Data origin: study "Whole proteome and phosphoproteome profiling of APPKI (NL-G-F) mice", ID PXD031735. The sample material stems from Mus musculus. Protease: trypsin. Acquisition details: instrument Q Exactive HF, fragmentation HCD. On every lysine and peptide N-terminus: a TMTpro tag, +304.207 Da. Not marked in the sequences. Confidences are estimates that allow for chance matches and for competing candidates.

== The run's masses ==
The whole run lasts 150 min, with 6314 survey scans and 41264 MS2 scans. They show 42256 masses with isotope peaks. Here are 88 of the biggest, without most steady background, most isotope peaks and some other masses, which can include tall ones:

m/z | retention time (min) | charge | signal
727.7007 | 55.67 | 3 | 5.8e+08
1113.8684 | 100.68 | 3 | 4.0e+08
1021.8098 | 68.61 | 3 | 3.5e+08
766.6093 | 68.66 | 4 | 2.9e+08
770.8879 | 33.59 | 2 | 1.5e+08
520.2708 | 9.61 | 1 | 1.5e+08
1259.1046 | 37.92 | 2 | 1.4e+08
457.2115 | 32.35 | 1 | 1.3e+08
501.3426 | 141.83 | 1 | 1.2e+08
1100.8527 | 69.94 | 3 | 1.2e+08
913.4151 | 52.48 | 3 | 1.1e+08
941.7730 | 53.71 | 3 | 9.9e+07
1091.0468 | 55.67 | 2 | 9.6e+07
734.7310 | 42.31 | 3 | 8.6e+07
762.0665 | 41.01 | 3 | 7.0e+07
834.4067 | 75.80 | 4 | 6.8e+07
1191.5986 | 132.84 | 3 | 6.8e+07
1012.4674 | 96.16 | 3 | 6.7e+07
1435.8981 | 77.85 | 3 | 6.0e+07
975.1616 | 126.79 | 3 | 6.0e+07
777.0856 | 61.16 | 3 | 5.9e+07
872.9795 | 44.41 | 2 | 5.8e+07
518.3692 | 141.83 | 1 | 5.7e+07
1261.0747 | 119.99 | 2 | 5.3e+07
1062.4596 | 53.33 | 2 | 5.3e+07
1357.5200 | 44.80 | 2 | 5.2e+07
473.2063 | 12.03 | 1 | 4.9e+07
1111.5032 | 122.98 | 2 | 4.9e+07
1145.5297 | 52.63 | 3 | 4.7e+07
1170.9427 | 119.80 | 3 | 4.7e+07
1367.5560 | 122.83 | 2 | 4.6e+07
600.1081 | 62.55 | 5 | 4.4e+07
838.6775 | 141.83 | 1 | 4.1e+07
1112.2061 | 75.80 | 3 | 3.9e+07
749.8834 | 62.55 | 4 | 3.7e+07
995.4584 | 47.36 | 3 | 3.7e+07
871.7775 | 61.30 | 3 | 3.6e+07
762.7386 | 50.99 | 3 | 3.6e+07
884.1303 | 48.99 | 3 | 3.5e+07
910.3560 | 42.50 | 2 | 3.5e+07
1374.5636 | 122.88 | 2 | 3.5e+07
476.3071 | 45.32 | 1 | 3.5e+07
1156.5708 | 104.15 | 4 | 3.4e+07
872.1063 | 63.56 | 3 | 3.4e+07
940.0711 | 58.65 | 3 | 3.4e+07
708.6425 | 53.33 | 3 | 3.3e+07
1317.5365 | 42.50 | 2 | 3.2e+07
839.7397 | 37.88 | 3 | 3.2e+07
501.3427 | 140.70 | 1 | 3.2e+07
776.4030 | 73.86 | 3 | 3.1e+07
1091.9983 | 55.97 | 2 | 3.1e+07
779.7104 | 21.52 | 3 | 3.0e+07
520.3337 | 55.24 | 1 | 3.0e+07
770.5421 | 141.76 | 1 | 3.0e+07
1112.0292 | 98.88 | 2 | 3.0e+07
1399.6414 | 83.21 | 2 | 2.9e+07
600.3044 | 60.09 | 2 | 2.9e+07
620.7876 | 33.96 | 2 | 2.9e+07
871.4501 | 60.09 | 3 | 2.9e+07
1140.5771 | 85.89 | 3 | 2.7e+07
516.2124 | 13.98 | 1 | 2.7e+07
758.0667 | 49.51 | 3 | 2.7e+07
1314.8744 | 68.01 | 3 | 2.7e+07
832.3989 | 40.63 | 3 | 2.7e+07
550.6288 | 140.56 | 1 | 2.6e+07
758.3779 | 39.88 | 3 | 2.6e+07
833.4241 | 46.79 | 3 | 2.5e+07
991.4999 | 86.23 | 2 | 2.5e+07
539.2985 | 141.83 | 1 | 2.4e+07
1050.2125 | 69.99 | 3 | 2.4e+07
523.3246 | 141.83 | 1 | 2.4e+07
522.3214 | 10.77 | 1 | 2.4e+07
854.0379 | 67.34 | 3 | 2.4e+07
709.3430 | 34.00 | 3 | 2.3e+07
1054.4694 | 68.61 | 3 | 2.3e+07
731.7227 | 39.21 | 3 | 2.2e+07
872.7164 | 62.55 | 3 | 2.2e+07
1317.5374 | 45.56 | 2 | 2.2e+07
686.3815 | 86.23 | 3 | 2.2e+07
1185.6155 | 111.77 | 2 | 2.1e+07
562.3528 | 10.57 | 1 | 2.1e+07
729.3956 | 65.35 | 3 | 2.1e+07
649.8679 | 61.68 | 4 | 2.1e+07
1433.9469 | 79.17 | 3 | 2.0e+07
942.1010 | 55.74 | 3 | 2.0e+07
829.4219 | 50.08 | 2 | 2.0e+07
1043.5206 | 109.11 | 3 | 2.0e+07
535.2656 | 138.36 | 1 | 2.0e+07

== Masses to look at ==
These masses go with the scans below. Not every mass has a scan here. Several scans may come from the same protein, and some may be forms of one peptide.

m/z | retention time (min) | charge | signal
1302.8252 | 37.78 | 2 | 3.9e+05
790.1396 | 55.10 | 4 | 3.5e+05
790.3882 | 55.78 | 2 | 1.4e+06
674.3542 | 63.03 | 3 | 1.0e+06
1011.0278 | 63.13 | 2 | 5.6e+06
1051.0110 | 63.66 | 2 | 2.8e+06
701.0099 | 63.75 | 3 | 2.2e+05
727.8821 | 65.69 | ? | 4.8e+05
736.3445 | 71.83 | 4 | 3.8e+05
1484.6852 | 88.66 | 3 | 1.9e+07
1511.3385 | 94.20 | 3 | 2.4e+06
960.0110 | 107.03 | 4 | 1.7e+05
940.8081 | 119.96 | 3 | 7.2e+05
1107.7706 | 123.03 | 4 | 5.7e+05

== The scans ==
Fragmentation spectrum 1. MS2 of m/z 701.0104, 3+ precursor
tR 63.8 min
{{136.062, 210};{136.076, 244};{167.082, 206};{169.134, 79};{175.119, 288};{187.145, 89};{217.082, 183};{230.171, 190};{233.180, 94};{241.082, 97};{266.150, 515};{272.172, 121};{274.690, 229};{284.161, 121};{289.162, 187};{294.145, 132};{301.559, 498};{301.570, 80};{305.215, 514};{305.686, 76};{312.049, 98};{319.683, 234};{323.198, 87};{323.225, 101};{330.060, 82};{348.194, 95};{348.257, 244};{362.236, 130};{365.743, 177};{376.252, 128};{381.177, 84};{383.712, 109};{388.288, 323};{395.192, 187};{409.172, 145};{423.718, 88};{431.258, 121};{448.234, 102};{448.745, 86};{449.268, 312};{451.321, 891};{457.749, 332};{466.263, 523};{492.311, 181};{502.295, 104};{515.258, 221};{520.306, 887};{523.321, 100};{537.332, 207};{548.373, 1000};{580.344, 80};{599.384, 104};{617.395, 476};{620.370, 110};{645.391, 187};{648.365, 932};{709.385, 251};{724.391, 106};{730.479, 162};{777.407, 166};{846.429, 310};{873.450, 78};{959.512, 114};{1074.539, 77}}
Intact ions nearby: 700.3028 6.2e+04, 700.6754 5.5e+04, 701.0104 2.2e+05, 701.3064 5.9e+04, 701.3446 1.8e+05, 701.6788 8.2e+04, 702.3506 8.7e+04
Peptide call: GSAQES[Phospho]LDTIS[Phospho]PK
P(correct): 99%
Competing matches: none found
From: Microtubule-associated protein 2 (Map2, P20357)
Peak labels:
- 217.082: internal DT
- 274.690: y2^2
- 305.215: cleaved tag
- 362.236: b1
- 365.743: y4-H3PO4^2
- 431.258: b2-H2O
- 449.268: b2
- 451.321: y1
- 492.311: a3
- 502.295: b3-H2O
- 520.306: b3
- 548.373: y2
- 617.395: y3-H3PO4
- 620.370: a4
- 648.365: b4
- 730.479: y4-H3PO4
- 777.407: b5
- 846.429: b6-H3PO4
- 959.512: b7-H3PO4
- 1074.539: b8-H3PO4

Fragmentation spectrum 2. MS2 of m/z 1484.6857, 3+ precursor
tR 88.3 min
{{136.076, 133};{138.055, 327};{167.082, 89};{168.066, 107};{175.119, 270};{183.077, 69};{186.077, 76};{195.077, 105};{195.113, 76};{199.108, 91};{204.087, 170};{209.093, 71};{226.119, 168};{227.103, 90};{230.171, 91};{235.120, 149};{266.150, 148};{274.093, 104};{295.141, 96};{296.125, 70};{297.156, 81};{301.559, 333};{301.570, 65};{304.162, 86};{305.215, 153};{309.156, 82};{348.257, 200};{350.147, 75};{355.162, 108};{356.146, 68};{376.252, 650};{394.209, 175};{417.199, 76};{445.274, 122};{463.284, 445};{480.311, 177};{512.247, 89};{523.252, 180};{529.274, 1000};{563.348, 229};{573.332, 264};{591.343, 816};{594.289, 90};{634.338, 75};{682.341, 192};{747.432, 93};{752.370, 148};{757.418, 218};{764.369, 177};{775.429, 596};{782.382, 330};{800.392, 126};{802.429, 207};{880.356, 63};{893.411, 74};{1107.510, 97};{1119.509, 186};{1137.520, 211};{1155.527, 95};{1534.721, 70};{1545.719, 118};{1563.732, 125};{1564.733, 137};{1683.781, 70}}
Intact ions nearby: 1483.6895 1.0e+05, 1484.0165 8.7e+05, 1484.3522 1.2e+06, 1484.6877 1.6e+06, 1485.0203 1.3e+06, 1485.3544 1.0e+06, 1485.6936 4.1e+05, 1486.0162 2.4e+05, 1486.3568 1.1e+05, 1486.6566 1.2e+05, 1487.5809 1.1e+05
Peptide call: ASQPSPPAQEAGYSTLAQSYTPDHPSELPEEPSS[Phospho]PQER picked at isotope +2
P(correct): 80%
Competing matches: ASQPSPPAQEAGYSTLAQSYTPDHPSELPEEPS[Phospho]SPQER picked at isotope +2 5%; anything else 15%
From: Microtubule-associated protein 2 (Map2, P20357)
Peak labels (first sequence):
- 136.076: imm. Y
- 175.119: y1
- 195.113: internal PP
- 199.108: internal TP
- 209.093: internal PE-H2O
- 226.119: internal QP
- 227.103: internal PE
- 235.120: internal HP
- 266.150: internal PPA
- 297.156: internal PAQ
- 304.162: y2
- 305.215: cleaved tag
- 348.257: a1
- 350.147: internal PDH
- 355.162: internal PQE
- 356.146: internal PEE
- 376.252: b1
- 394.209: internal PPAQ
- 445.274: b2-H2O
- 463.284: b2
- 512.247: y4-NH3
- 523.252: internal PPAQE
- 529.274: y4
- 563.348: a3
- 573.332: b3-H2O
- 591.343: b3
- 594.289: internal PPAQEA
- 747.432: a5
- 757.418: b5-H2O
- 775.429: b5
- 782.382: y7-H3PO4
- 880.356: y7
- 1137.520: y10-H3PO4
- 1563.732: y14-H3PO4
- 1564.733: y14-H3PO4+i

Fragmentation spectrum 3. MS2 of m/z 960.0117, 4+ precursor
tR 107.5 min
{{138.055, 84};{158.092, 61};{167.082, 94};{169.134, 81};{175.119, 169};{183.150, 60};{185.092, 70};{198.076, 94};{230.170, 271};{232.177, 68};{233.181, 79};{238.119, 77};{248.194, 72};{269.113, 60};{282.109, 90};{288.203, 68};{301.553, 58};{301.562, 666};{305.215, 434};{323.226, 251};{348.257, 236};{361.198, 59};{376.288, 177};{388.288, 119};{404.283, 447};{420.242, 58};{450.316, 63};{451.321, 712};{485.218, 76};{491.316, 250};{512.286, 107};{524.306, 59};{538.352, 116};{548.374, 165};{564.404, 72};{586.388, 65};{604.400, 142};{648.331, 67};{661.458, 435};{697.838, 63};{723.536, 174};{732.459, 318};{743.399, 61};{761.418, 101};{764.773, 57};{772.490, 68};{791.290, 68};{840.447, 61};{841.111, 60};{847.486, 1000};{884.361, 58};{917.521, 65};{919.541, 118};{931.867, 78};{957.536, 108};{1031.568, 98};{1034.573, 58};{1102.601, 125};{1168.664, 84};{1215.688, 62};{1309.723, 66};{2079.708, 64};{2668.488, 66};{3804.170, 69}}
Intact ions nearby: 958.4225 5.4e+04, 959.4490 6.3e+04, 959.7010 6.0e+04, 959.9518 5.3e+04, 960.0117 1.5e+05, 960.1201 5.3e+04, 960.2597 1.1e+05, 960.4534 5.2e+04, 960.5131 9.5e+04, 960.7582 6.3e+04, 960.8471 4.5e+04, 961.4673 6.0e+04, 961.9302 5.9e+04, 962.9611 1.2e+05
Peptide call: VSLQDPSALATS[Phospho]KES[Phospho]SKDEEPLK picked at isotope +1
P(correct): 25%
Competing matches: VSLQDPSALATSKES[Phospho]S[Phospho]KDEEPLK picked at isotope +1 15%; VSLQDPSALAT[Phospho]SKES[Phospho]SKDEEPLK picked at isotope +1 15%; VSLQDPSALATS[Phospho]KESS[Phospho]KDEEPLK picked at isotope +1 15%; anything else 30%
From: Microtubule-associated protein 2 (Map2, P20357), if the peptide is right
Peak labels (first sequence):
- 167.082: internal PS-H2O
- 185.092: internal PS
- 305.215: cleaved tag
- 376.288: a1
- 404.283: b1
- 451.321: y1
- 491.316: b2
- 564.404: y2
- 586.388: b3-H2O
- 604.400: b3
- 661.458: y3
- 732.459: b4
- 761.418: y11^3
- 772.490: y4-H2O
- 847.486: b5
- 919.541: y5
- 1031.568: b7
- 1034.573: y6
- 1102.601: b8
- 1215.688: b9

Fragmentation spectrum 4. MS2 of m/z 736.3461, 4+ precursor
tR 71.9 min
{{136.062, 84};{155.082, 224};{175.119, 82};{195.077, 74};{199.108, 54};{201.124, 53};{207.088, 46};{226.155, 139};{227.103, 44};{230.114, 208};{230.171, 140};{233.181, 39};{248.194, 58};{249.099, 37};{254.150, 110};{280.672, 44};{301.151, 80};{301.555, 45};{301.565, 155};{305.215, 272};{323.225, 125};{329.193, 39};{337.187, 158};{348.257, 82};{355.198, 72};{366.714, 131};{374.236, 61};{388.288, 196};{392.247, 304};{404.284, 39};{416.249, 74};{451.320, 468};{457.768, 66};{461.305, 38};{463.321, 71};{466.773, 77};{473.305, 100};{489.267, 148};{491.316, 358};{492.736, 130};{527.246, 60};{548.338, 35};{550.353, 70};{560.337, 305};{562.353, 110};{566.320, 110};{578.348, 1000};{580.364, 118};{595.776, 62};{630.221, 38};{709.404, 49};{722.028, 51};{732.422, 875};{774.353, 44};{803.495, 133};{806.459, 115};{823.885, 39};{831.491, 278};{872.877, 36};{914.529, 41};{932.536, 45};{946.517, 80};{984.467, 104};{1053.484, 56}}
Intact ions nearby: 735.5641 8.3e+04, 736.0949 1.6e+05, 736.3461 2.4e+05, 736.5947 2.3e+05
Peptide call: LEGAGS[Phospho]AT[Phospho]IAEVEM[Oxidation]PFYEDK picked at isotope +1
P(correct): 30%
Competing matches: LEGAGS[Phospho]ATIAEVEM[Oxidation]PFY[Phospho]EDK picked at isotope +1 5%; anything else 65%
From: Microtubule-associated protein 2 (Map2, P20357), if the peptide is right
Peak labels (first sequence):
- 305.215: cleaved tag
- 451.320: y1
- 548.338: y2-H2O
- 732.422: b5
- 1053.484: b8-H3PO4

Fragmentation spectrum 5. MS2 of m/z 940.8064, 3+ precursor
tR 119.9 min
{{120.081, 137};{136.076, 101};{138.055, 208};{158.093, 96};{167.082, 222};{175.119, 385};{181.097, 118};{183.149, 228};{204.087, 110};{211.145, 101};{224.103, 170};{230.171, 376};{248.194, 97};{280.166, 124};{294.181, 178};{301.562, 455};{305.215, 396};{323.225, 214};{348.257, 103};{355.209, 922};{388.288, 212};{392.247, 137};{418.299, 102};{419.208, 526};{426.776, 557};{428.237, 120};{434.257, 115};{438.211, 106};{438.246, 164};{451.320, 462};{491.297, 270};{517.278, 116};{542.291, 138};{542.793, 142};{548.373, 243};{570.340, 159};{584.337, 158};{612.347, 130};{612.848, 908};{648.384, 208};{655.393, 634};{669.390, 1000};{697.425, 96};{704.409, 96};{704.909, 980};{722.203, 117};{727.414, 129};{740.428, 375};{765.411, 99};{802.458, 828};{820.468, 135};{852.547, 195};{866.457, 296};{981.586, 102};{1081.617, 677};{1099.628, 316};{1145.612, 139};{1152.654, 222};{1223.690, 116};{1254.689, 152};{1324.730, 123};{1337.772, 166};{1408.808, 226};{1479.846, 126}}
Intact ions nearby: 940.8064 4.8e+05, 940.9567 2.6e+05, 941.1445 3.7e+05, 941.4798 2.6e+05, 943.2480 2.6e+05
Peptide call: KDEWGLAAPIS[Phospho]PGPLT[Phospho]PM[Oxidation]R
P(correct): 99%
Competing matches: none found
From: Microtubule-associated protein 2 (Map2, P20357)
Peak labels:
- 158.093: y1-NH3
- 175.119: y1
- 305.215: cleaved tag
- 355.209: y3-CH4SO
- 419.208: y3
- 426.776: b2^2
- 491.297: b3^2
- 584.337: b4^2
- 612.848: b5^2
- 669.390: b6^2
- 704.909: b7^2
- 740.428: b8^2
- 852.547: b2
- 866.457: y8-H3PO4
- 981.586: b3
- 1337.772: b6
- 1408.808: b7
- 1479.846: b8

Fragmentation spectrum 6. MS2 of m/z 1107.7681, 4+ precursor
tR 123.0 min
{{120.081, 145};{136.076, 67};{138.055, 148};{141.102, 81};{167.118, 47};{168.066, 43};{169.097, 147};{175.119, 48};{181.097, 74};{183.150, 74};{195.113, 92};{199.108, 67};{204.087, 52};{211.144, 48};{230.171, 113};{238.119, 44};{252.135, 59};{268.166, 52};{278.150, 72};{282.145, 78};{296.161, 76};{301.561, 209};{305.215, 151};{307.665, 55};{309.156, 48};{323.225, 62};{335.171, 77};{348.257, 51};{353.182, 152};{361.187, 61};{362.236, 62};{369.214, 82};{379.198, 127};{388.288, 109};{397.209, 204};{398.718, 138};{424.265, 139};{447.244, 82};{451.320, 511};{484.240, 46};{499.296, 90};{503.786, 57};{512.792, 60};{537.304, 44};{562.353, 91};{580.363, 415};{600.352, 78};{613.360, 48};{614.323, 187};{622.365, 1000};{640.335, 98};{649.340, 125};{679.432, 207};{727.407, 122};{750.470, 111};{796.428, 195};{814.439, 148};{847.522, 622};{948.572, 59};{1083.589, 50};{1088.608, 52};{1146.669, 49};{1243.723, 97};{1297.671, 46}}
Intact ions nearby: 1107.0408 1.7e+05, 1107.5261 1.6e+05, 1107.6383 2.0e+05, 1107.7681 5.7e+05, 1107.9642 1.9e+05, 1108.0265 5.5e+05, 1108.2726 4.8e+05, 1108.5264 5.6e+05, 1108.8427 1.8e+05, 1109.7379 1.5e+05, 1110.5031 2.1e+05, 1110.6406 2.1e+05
Peptide call: GHDLSPLASDILTNTS[Phospho]GS[Phospho]M[Oxidation]DEGDDYLPPTTPAVEK
P(correct): 10%
Competing matches: GHDLSPLASDILT[Phospho]NTS[Phospho]GSM[Oxidation]DEGDDYLPPTTPAVEK 10%; GHDLS[Phospho]PLASDILTNTS[Phospho]GSM[Oxidation]DEGDDYLPPTTPAVEK 10%; GHDLSPLASDILT[Phospho]NTSGS[Phospho]M[Oxidation]DEGDDYLPPTTPAVEK 5%; anything else 65%
From: Microtubule-associated protein 2 (Map2, P20357), if the peptide is right
Peak labels (first sequence):
- 136.076: imm. Y
- 141.102: internal PA-CO
- 167.118: internal PP-CO
- 169.097: internal PA
- 181.097: internal PT-H2O
- 183.150: internal PL-CO
- 195.113: internal PP
- 199.108: internal PT
- 211.144: internal PL
- 268.166: internal PAV
- 278.150: internal PPT-H2O
- 296.161: internal PPT
- 305.215: cleaved tag
- 307.665: b3^2
- 362.236: b1
- 369.214: internal SPLA
- 397.209: internal PPTT
- 398.718: b5-H2O^2
- 424.265: y5^2
- 447.244: b6-H2O^2
- 451.320: y1
- 484.240: internal PLASD
- 499.296: b2
- 503.786: b7-H2O^2
- 512.792: b7^2
- 562.353: y2-H2O
- 580.363: y2
- 613.360: y9-H2O^2
- 614.323: b3
- 622.365: y9^2
- 640.335: b10-H2O^2
- 649.340: b10^2
- 679.432: y3
- 727.407: b4
- 750.470: y4
- 796.428: b5-H2O
- 814.439: b5
- 847.522: y5
- 948.572: y6
- 1146.669: y8
- 1243.723: y9
- 1297.671: b10

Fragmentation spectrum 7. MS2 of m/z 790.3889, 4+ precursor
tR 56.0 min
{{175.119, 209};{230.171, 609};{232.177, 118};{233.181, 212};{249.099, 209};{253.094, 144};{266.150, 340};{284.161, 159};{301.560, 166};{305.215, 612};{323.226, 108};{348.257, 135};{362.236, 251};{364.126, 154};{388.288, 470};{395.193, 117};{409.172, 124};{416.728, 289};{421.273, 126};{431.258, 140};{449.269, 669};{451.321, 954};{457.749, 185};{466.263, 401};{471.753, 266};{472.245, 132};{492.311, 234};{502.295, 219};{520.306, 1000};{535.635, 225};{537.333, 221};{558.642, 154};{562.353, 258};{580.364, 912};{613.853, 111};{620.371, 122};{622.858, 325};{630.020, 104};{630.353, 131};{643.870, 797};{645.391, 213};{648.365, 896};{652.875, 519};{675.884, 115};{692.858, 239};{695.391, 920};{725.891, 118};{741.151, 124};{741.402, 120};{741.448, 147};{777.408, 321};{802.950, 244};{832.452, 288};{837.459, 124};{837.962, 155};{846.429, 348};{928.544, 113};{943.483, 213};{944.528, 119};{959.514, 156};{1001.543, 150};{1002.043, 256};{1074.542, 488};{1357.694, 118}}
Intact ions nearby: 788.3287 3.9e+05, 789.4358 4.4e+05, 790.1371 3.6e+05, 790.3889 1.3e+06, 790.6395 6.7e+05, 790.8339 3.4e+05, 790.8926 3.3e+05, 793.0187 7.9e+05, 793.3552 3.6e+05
Peptide call: GSAQES[Phospho]LDTIS[Phospho]PKN[Deamidated]QHDEK picked at isotope +1
P(correct): 75%
Competing matches: GSAQES[Phospho]LDTIS[Phospho]PKNQ[Deamidated]HDEK picked at isotope +1 15%
From: Microtubule-associated protein 2 (Map2, P20357)
Peak labels (first sequence):
- 253.094: internal HD
- 305.215: cleaved tag
- 362.236: b1
- 416.728: y4^2
- 421.273: a2
- 431.258: b2-H2O
- 449.269: b2
- 451.321: y1
- 471.753: y5-H2O^2
- 472.245: y5-NH3^2
- 492.311: a3
- 502.295: b3-H2O
- 520.306: b3
- 535.635: y8^3
- 562.353: y2-H2O
- 580.364: y2
- 620.371: a4
- 630.353: b4-H2O
- 645.391: internal PKN[Deamidated]
- 648.365: b4
- 695.391: y3
- 777.408: b5
- 802.950: y8^2
- 832.452: y4
- 837.459: y9-H3PO4^2
- 837.962: y9-H3PO4^2+i
- 846.429: b6-H3PO4
- 943.483: y5-NH3
- 944.528: y11-H3PO4^2
- 959.514: b7-H3PO4
- 1002.043: y12-H3PO4^2
- 1074.542: b8-H3PO4

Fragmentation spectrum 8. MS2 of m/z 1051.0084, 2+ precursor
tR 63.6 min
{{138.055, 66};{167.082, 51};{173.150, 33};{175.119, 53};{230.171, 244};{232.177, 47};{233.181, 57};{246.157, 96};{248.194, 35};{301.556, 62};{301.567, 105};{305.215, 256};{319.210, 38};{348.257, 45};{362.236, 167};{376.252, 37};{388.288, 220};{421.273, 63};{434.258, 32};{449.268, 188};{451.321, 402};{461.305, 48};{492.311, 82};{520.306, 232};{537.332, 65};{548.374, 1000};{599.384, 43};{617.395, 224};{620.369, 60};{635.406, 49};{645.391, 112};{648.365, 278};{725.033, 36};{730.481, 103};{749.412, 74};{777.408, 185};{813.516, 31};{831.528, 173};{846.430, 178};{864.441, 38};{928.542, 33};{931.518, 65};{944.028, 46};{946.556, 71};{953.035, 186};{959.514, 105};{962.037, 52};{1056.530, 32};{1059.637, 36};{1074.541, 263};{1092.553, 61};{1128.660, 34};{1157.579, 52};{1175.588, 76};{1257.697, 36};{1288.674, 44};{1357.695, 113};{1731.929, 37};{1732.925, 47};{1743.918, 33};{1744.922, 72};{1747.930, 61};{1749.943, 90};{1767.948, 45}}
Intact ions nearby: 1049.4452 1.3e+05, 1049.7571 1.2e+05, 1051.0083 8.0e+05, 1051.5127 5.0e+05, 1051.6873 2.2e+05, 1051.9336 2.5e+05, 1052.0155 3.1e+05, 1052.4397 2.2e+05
Same neutral mass as scan 1, in a different charge state and at about the same time. Recurring here: scan 1's b1, b2, b3, b4, b5, y1 and y2.
Peptide call: GSAQES[Phospho]LDTIS[Phospho]PK
P(correct): 99%
Competing matches: none found
From: Microtubule-associated protein 2 (Map2, P20357)
Peak labels:
- 305.215: cleaved tag
- 362.236: b1
- 421.273: a2
- 449.268: b2
- 451.321: y1
- 492.311: a3
- 520.306: b3
- 548.374: y2
- 617.395: y3-H3PO4
- 620.369: a4
- 648.365: b4
- 730.481: y4-H3PO4
- 749.412: a5
- 777.408: b5
- 831.528: y5-H3PO4
- 846.430: b6-H3PO4
- 946.556: y6-H3PO4
- 959.514: b7-H3PO4
- 1059.637: y7-H3PO4
- 1074.541: b8-H3PO4
- 1175.588: b9-H3PO4
- 1288.674: b10-H3PO4

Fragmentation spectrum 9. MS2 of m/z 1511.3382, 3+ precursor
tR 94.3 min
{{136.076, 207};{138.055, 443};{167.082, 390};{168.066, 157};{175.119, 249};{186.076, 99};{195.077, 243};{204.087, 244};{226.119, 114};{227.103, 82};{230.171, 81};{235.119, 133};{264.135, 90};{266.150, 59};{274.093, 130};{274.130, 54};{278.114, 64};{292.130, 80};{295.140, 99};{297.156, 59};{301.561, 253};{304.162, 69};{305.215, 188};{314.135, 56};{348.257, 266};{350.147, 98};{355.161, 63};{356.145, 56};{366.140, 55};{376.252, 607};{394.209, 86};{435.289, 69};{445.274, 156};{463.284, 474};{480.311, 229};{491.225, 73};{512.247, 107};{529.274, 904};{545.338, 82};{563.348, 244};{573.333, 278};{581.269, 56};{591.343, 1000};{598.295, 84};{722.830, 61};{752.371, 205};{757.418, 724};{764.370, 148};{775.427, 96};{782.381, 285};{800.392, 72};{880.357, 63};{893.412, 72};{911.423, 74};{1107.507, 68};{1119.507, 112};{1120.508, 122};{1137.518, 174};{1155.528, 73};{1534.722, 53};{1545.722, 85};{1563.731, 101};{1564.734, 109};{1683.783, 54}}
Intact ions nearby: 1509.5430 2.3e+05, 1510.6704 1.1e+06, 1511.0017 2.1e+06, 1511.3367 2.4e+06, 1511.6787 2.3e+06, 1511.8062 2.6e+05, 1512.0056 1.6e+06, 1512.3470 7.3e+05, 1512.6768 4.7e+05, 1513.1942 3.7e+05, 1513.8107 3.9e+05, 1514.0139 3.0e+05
Peptide call: ASQPS[Phospho]PPAQEAGYSTLAQSYTPDHPSELPEEPSS[Phospho]PQER picked at isotope +2
P(correct): 75%
Competing matches: anything else 25%
From: Microtubule-associated protein 2 (Map2, P20357), if the peptide is right
Peak labels:
- 136.076: imm. Y
- 175.119: y1
- 226.119: internal QP
- 227.103: internal PE
- 235.119: internal HP
- 266.150: internal PPA
- 292.130: internal AGY
- 297.156: internal PAQ
- 304.162: y2
- 305.215: cleaved tag
- 314.135: internal TPD
- 348.257: a1
- 350.147: internal PDH
- 355.161: internal PQE
- 356.145: internal PEE
- 376.252: b1
- 394.209: internal PPAQ
- 435.289: a2
- 445.274: b2-H2O
- 463.284: b2
- 512.247: y4-NH3
- 529.274: y4
- 563.348: a3
- 573.333: b3-H2O
- 591.343: b3
- 598.295: y5-H3PO4
- 757.418: b5-H3PO4
- 782.381: y7-H3PO4
- 880.357: y7
- 911.423: y8-H3PO4
- 1137.518: y10-H3PO4
- 1563.731: y14-H3PO4
- 1564.734: y14-H3PO4+i

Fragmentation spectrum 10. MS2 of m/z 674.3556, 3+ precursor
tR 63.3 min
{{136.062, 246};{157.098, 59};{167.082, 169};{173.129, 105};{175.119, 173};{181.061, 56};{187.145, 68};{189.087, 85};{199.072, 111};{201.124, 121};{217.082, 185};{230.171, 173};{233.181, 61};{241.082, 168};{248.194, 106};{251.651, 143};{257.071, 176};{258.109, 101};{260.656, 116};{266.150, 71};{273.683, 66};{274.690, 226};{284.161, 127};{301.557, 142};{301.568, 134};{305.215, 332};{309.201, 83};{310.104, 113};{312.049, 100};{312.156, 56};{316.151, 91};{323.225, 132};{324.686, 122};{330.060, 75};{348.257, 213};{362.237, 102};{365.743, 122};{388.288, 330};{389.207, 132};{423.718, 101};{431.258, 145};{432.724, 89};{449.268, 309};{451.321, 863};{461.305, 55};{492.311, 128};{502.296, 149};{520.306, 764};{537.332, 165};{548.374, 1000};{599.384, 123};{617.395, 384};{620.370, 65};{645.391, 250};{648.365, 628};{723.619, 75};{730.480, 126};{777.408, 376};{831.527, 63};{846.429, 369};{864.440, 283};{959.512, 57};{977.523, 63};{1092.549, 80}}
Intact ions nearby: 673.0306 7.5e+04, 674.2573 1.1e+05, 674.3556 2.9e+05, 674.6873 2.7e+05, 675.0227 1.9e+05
Against scan 8, the neutral mass is about 79.96 Da lighter. Shared peaks include scan 8's b1, b2, b3, b4, b5, y1 and y2.
Peptide call: GSAQESLDTIS[Phospho]PK
P(correct): 99%
Competing matches: none found
From: Microtubule-associated protein 2 (Map2, P20357)
Peak labels:
- 173.129: internal SL-CO
- 189.087: internal ES-CO
- 199.072: internal ES-H2O
- 201.124: internal SL
- 217.082: internal ES
- 258.109: internal QE
- 274.690: y2^2
- 305.215: cleaved tag
- 309.201: y3-H3PO4^2
- 316.151: internal SLD
- 362.237: b1
- 365.743: y4-H3PO4^2
- 431.258: b2-H2O
- 449.268: b2
- 451.321: y1
- 492.311: a3
- 502.296: b3-H2O
- 520.306: b3
- 548.374: y2
- 617.395: y3-H3PO4
- 620.370: a4
- 648.365: b4
- 730.480: y4-H3PO4
- 777.408: b5
- 831.527: y5-H3PO4
- 846.429: b6-H2O
- 864.440: b6
- 959.512: b7-H2O
- 977.523: b7
- 1092.549: b8

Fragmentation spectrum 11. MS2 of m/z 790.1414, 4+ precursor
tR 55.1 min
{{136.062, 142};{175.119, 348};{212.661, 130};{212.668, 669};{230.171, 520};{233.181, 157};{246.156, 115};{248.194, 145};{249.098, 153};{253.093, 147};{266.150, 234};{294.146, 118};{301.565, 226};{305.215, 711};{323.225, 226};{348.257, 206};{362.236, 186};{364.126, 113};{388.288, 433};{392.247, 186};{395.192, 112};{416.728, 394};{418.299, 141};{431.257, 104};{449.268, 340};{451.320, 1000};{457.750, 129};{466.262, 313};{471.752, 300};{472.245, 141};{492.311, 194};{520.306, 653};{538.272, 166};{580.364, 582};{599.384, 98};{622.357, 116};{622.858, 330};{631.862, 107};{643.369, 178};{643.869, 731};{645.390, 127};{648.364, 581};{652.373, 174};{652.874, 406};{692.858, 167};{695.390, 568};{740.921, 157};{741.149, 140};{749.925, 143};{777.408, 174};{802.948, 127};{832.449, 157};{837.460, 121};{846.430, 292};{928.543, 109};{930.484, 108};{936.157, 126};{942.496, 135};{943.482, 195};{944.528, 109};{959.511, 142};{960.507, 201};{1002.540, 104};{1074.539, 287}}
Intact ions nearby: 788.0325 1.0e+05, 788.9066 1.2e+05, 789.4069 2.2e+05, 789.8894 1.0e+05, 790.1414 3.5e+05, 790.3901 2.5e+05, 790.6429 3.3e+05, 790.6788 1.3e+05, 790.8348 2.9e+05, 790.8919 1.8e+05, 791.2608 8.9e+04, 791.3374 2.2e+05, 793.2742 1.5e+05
Against scan 1, the neutral mass is about 1056.53 Da heavier. The peaks in common include that scan's b1, b2, b3, b4, b5 and y1. Moved by the same mass, divided by the ion's charge: that scan's y2^2 to 802.948 (y8^2 here).
Peptide call: GSAQES[Phospho]LDTIS[Phospho]PKN[Deamidated]QHDEK
P(correct): 90%
Competing matches: none found
From: Microtubule-associated protein 2 (Map2, P20357)
Peak labels:
- 253.093: internal HD
- 305.215: cleaved tag
- 362.236: b1
- 416.728: y4^2
- 431.257: b2-H2O
- 449.268: b2
- 451.320: y1
- 471.752: y5-H2O^2
- 472.245: y5-NH3^2
- 492.311: a3
- 520.306: b3
- 538.272: y6^2
- 580.364: y2
- 645.390: internal PKN[Deamidated]
- 648.364: b4
- 695.390: y3
- 777.408: b5
- 802.948: y8^2
- 832.449: y4
- 837.460: y9-H3PO4^2
- 846.430: b6-H3PO4
- 942.496: y5-H2O
- 943.482: y5-NH3
- 944.528: y11-H3PO4^2
- 959.511: b7-H3PO4
- 960.507: y5
- 1074.539: b8-H3PO4

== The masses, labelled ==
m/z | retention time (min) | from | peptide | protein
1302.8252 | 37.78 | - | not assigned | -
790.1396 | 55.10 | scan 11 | GSAQES[Phospho]LDTIS[Phospho]PKN[Deamidated]QHDEK | Map2
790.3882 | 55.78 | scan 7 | GSAQES[Phospho]LDTIS[Phospho]PKN[Deamidated]QHDEK picked at isotope +1 (uncertain) | Map2
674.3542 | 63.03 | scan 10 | GSAQESLDTIS[Phospho]PK | Map2
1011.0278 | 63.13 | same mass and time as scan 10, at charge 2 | GSAQESLDTIS[Phospho]PK | Map2
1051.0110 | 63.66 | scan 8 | GSAQES[Phospho]LDTIS[Phospho]PK | Map2
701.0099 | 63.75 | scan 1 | GSAQES[Phospho]LDTIS[Phospho]PK | Map2
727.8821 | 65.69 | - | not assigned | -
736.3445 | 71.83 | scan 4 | LEGAGS[Phospho]AT[Phospho]IAEVEM[Oxidation]PFYEDK picked at isotope +1 (only a guess) | Map2, if the peptide is right
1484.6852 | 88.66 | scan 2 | ASQPSPPAQEAGYSTLAQSYTPDHPSELPEEPSS[Phospho]PQER picked at isotope +2 (site uncertain) | Map2
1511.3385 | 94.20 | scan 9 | ASQPS[Phospho]PPAQEAGYSTLAQSYTPDHPSELPEEPSS[Phospho]PQER picked at isotope +2 (uncertain) | Map2, if the peptide is right
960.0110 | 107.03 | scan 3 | VSLQDPSALATS[Phospho]KES[Phospho]SKDEEPLK picked at isotope +1 (only a guess) | Map2, if the peptide is right
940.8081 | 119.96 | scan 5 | KDEWGLAAPIS[Phospho]PGPLT[Phospho]PM[Oxidation]R | Map2
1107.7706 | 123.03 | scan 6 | GHDLSPLASDILTNTS[Phospho]GS[Phospho]M[Oxidation]DEGDDYLPPTTPAVEK (only a guess) | Map2, if the peptide is right

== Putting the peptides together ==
- Scans 1, 2, 5, 7, 8, 10 and 11: 4 peptides of Microtubule-associated protein 2 (Map2, P20357). These scans cover residues 273-291, 598-616 and 622-659 of its 1828 residues. Scans 3, 4, 6 and 9 may belong here too.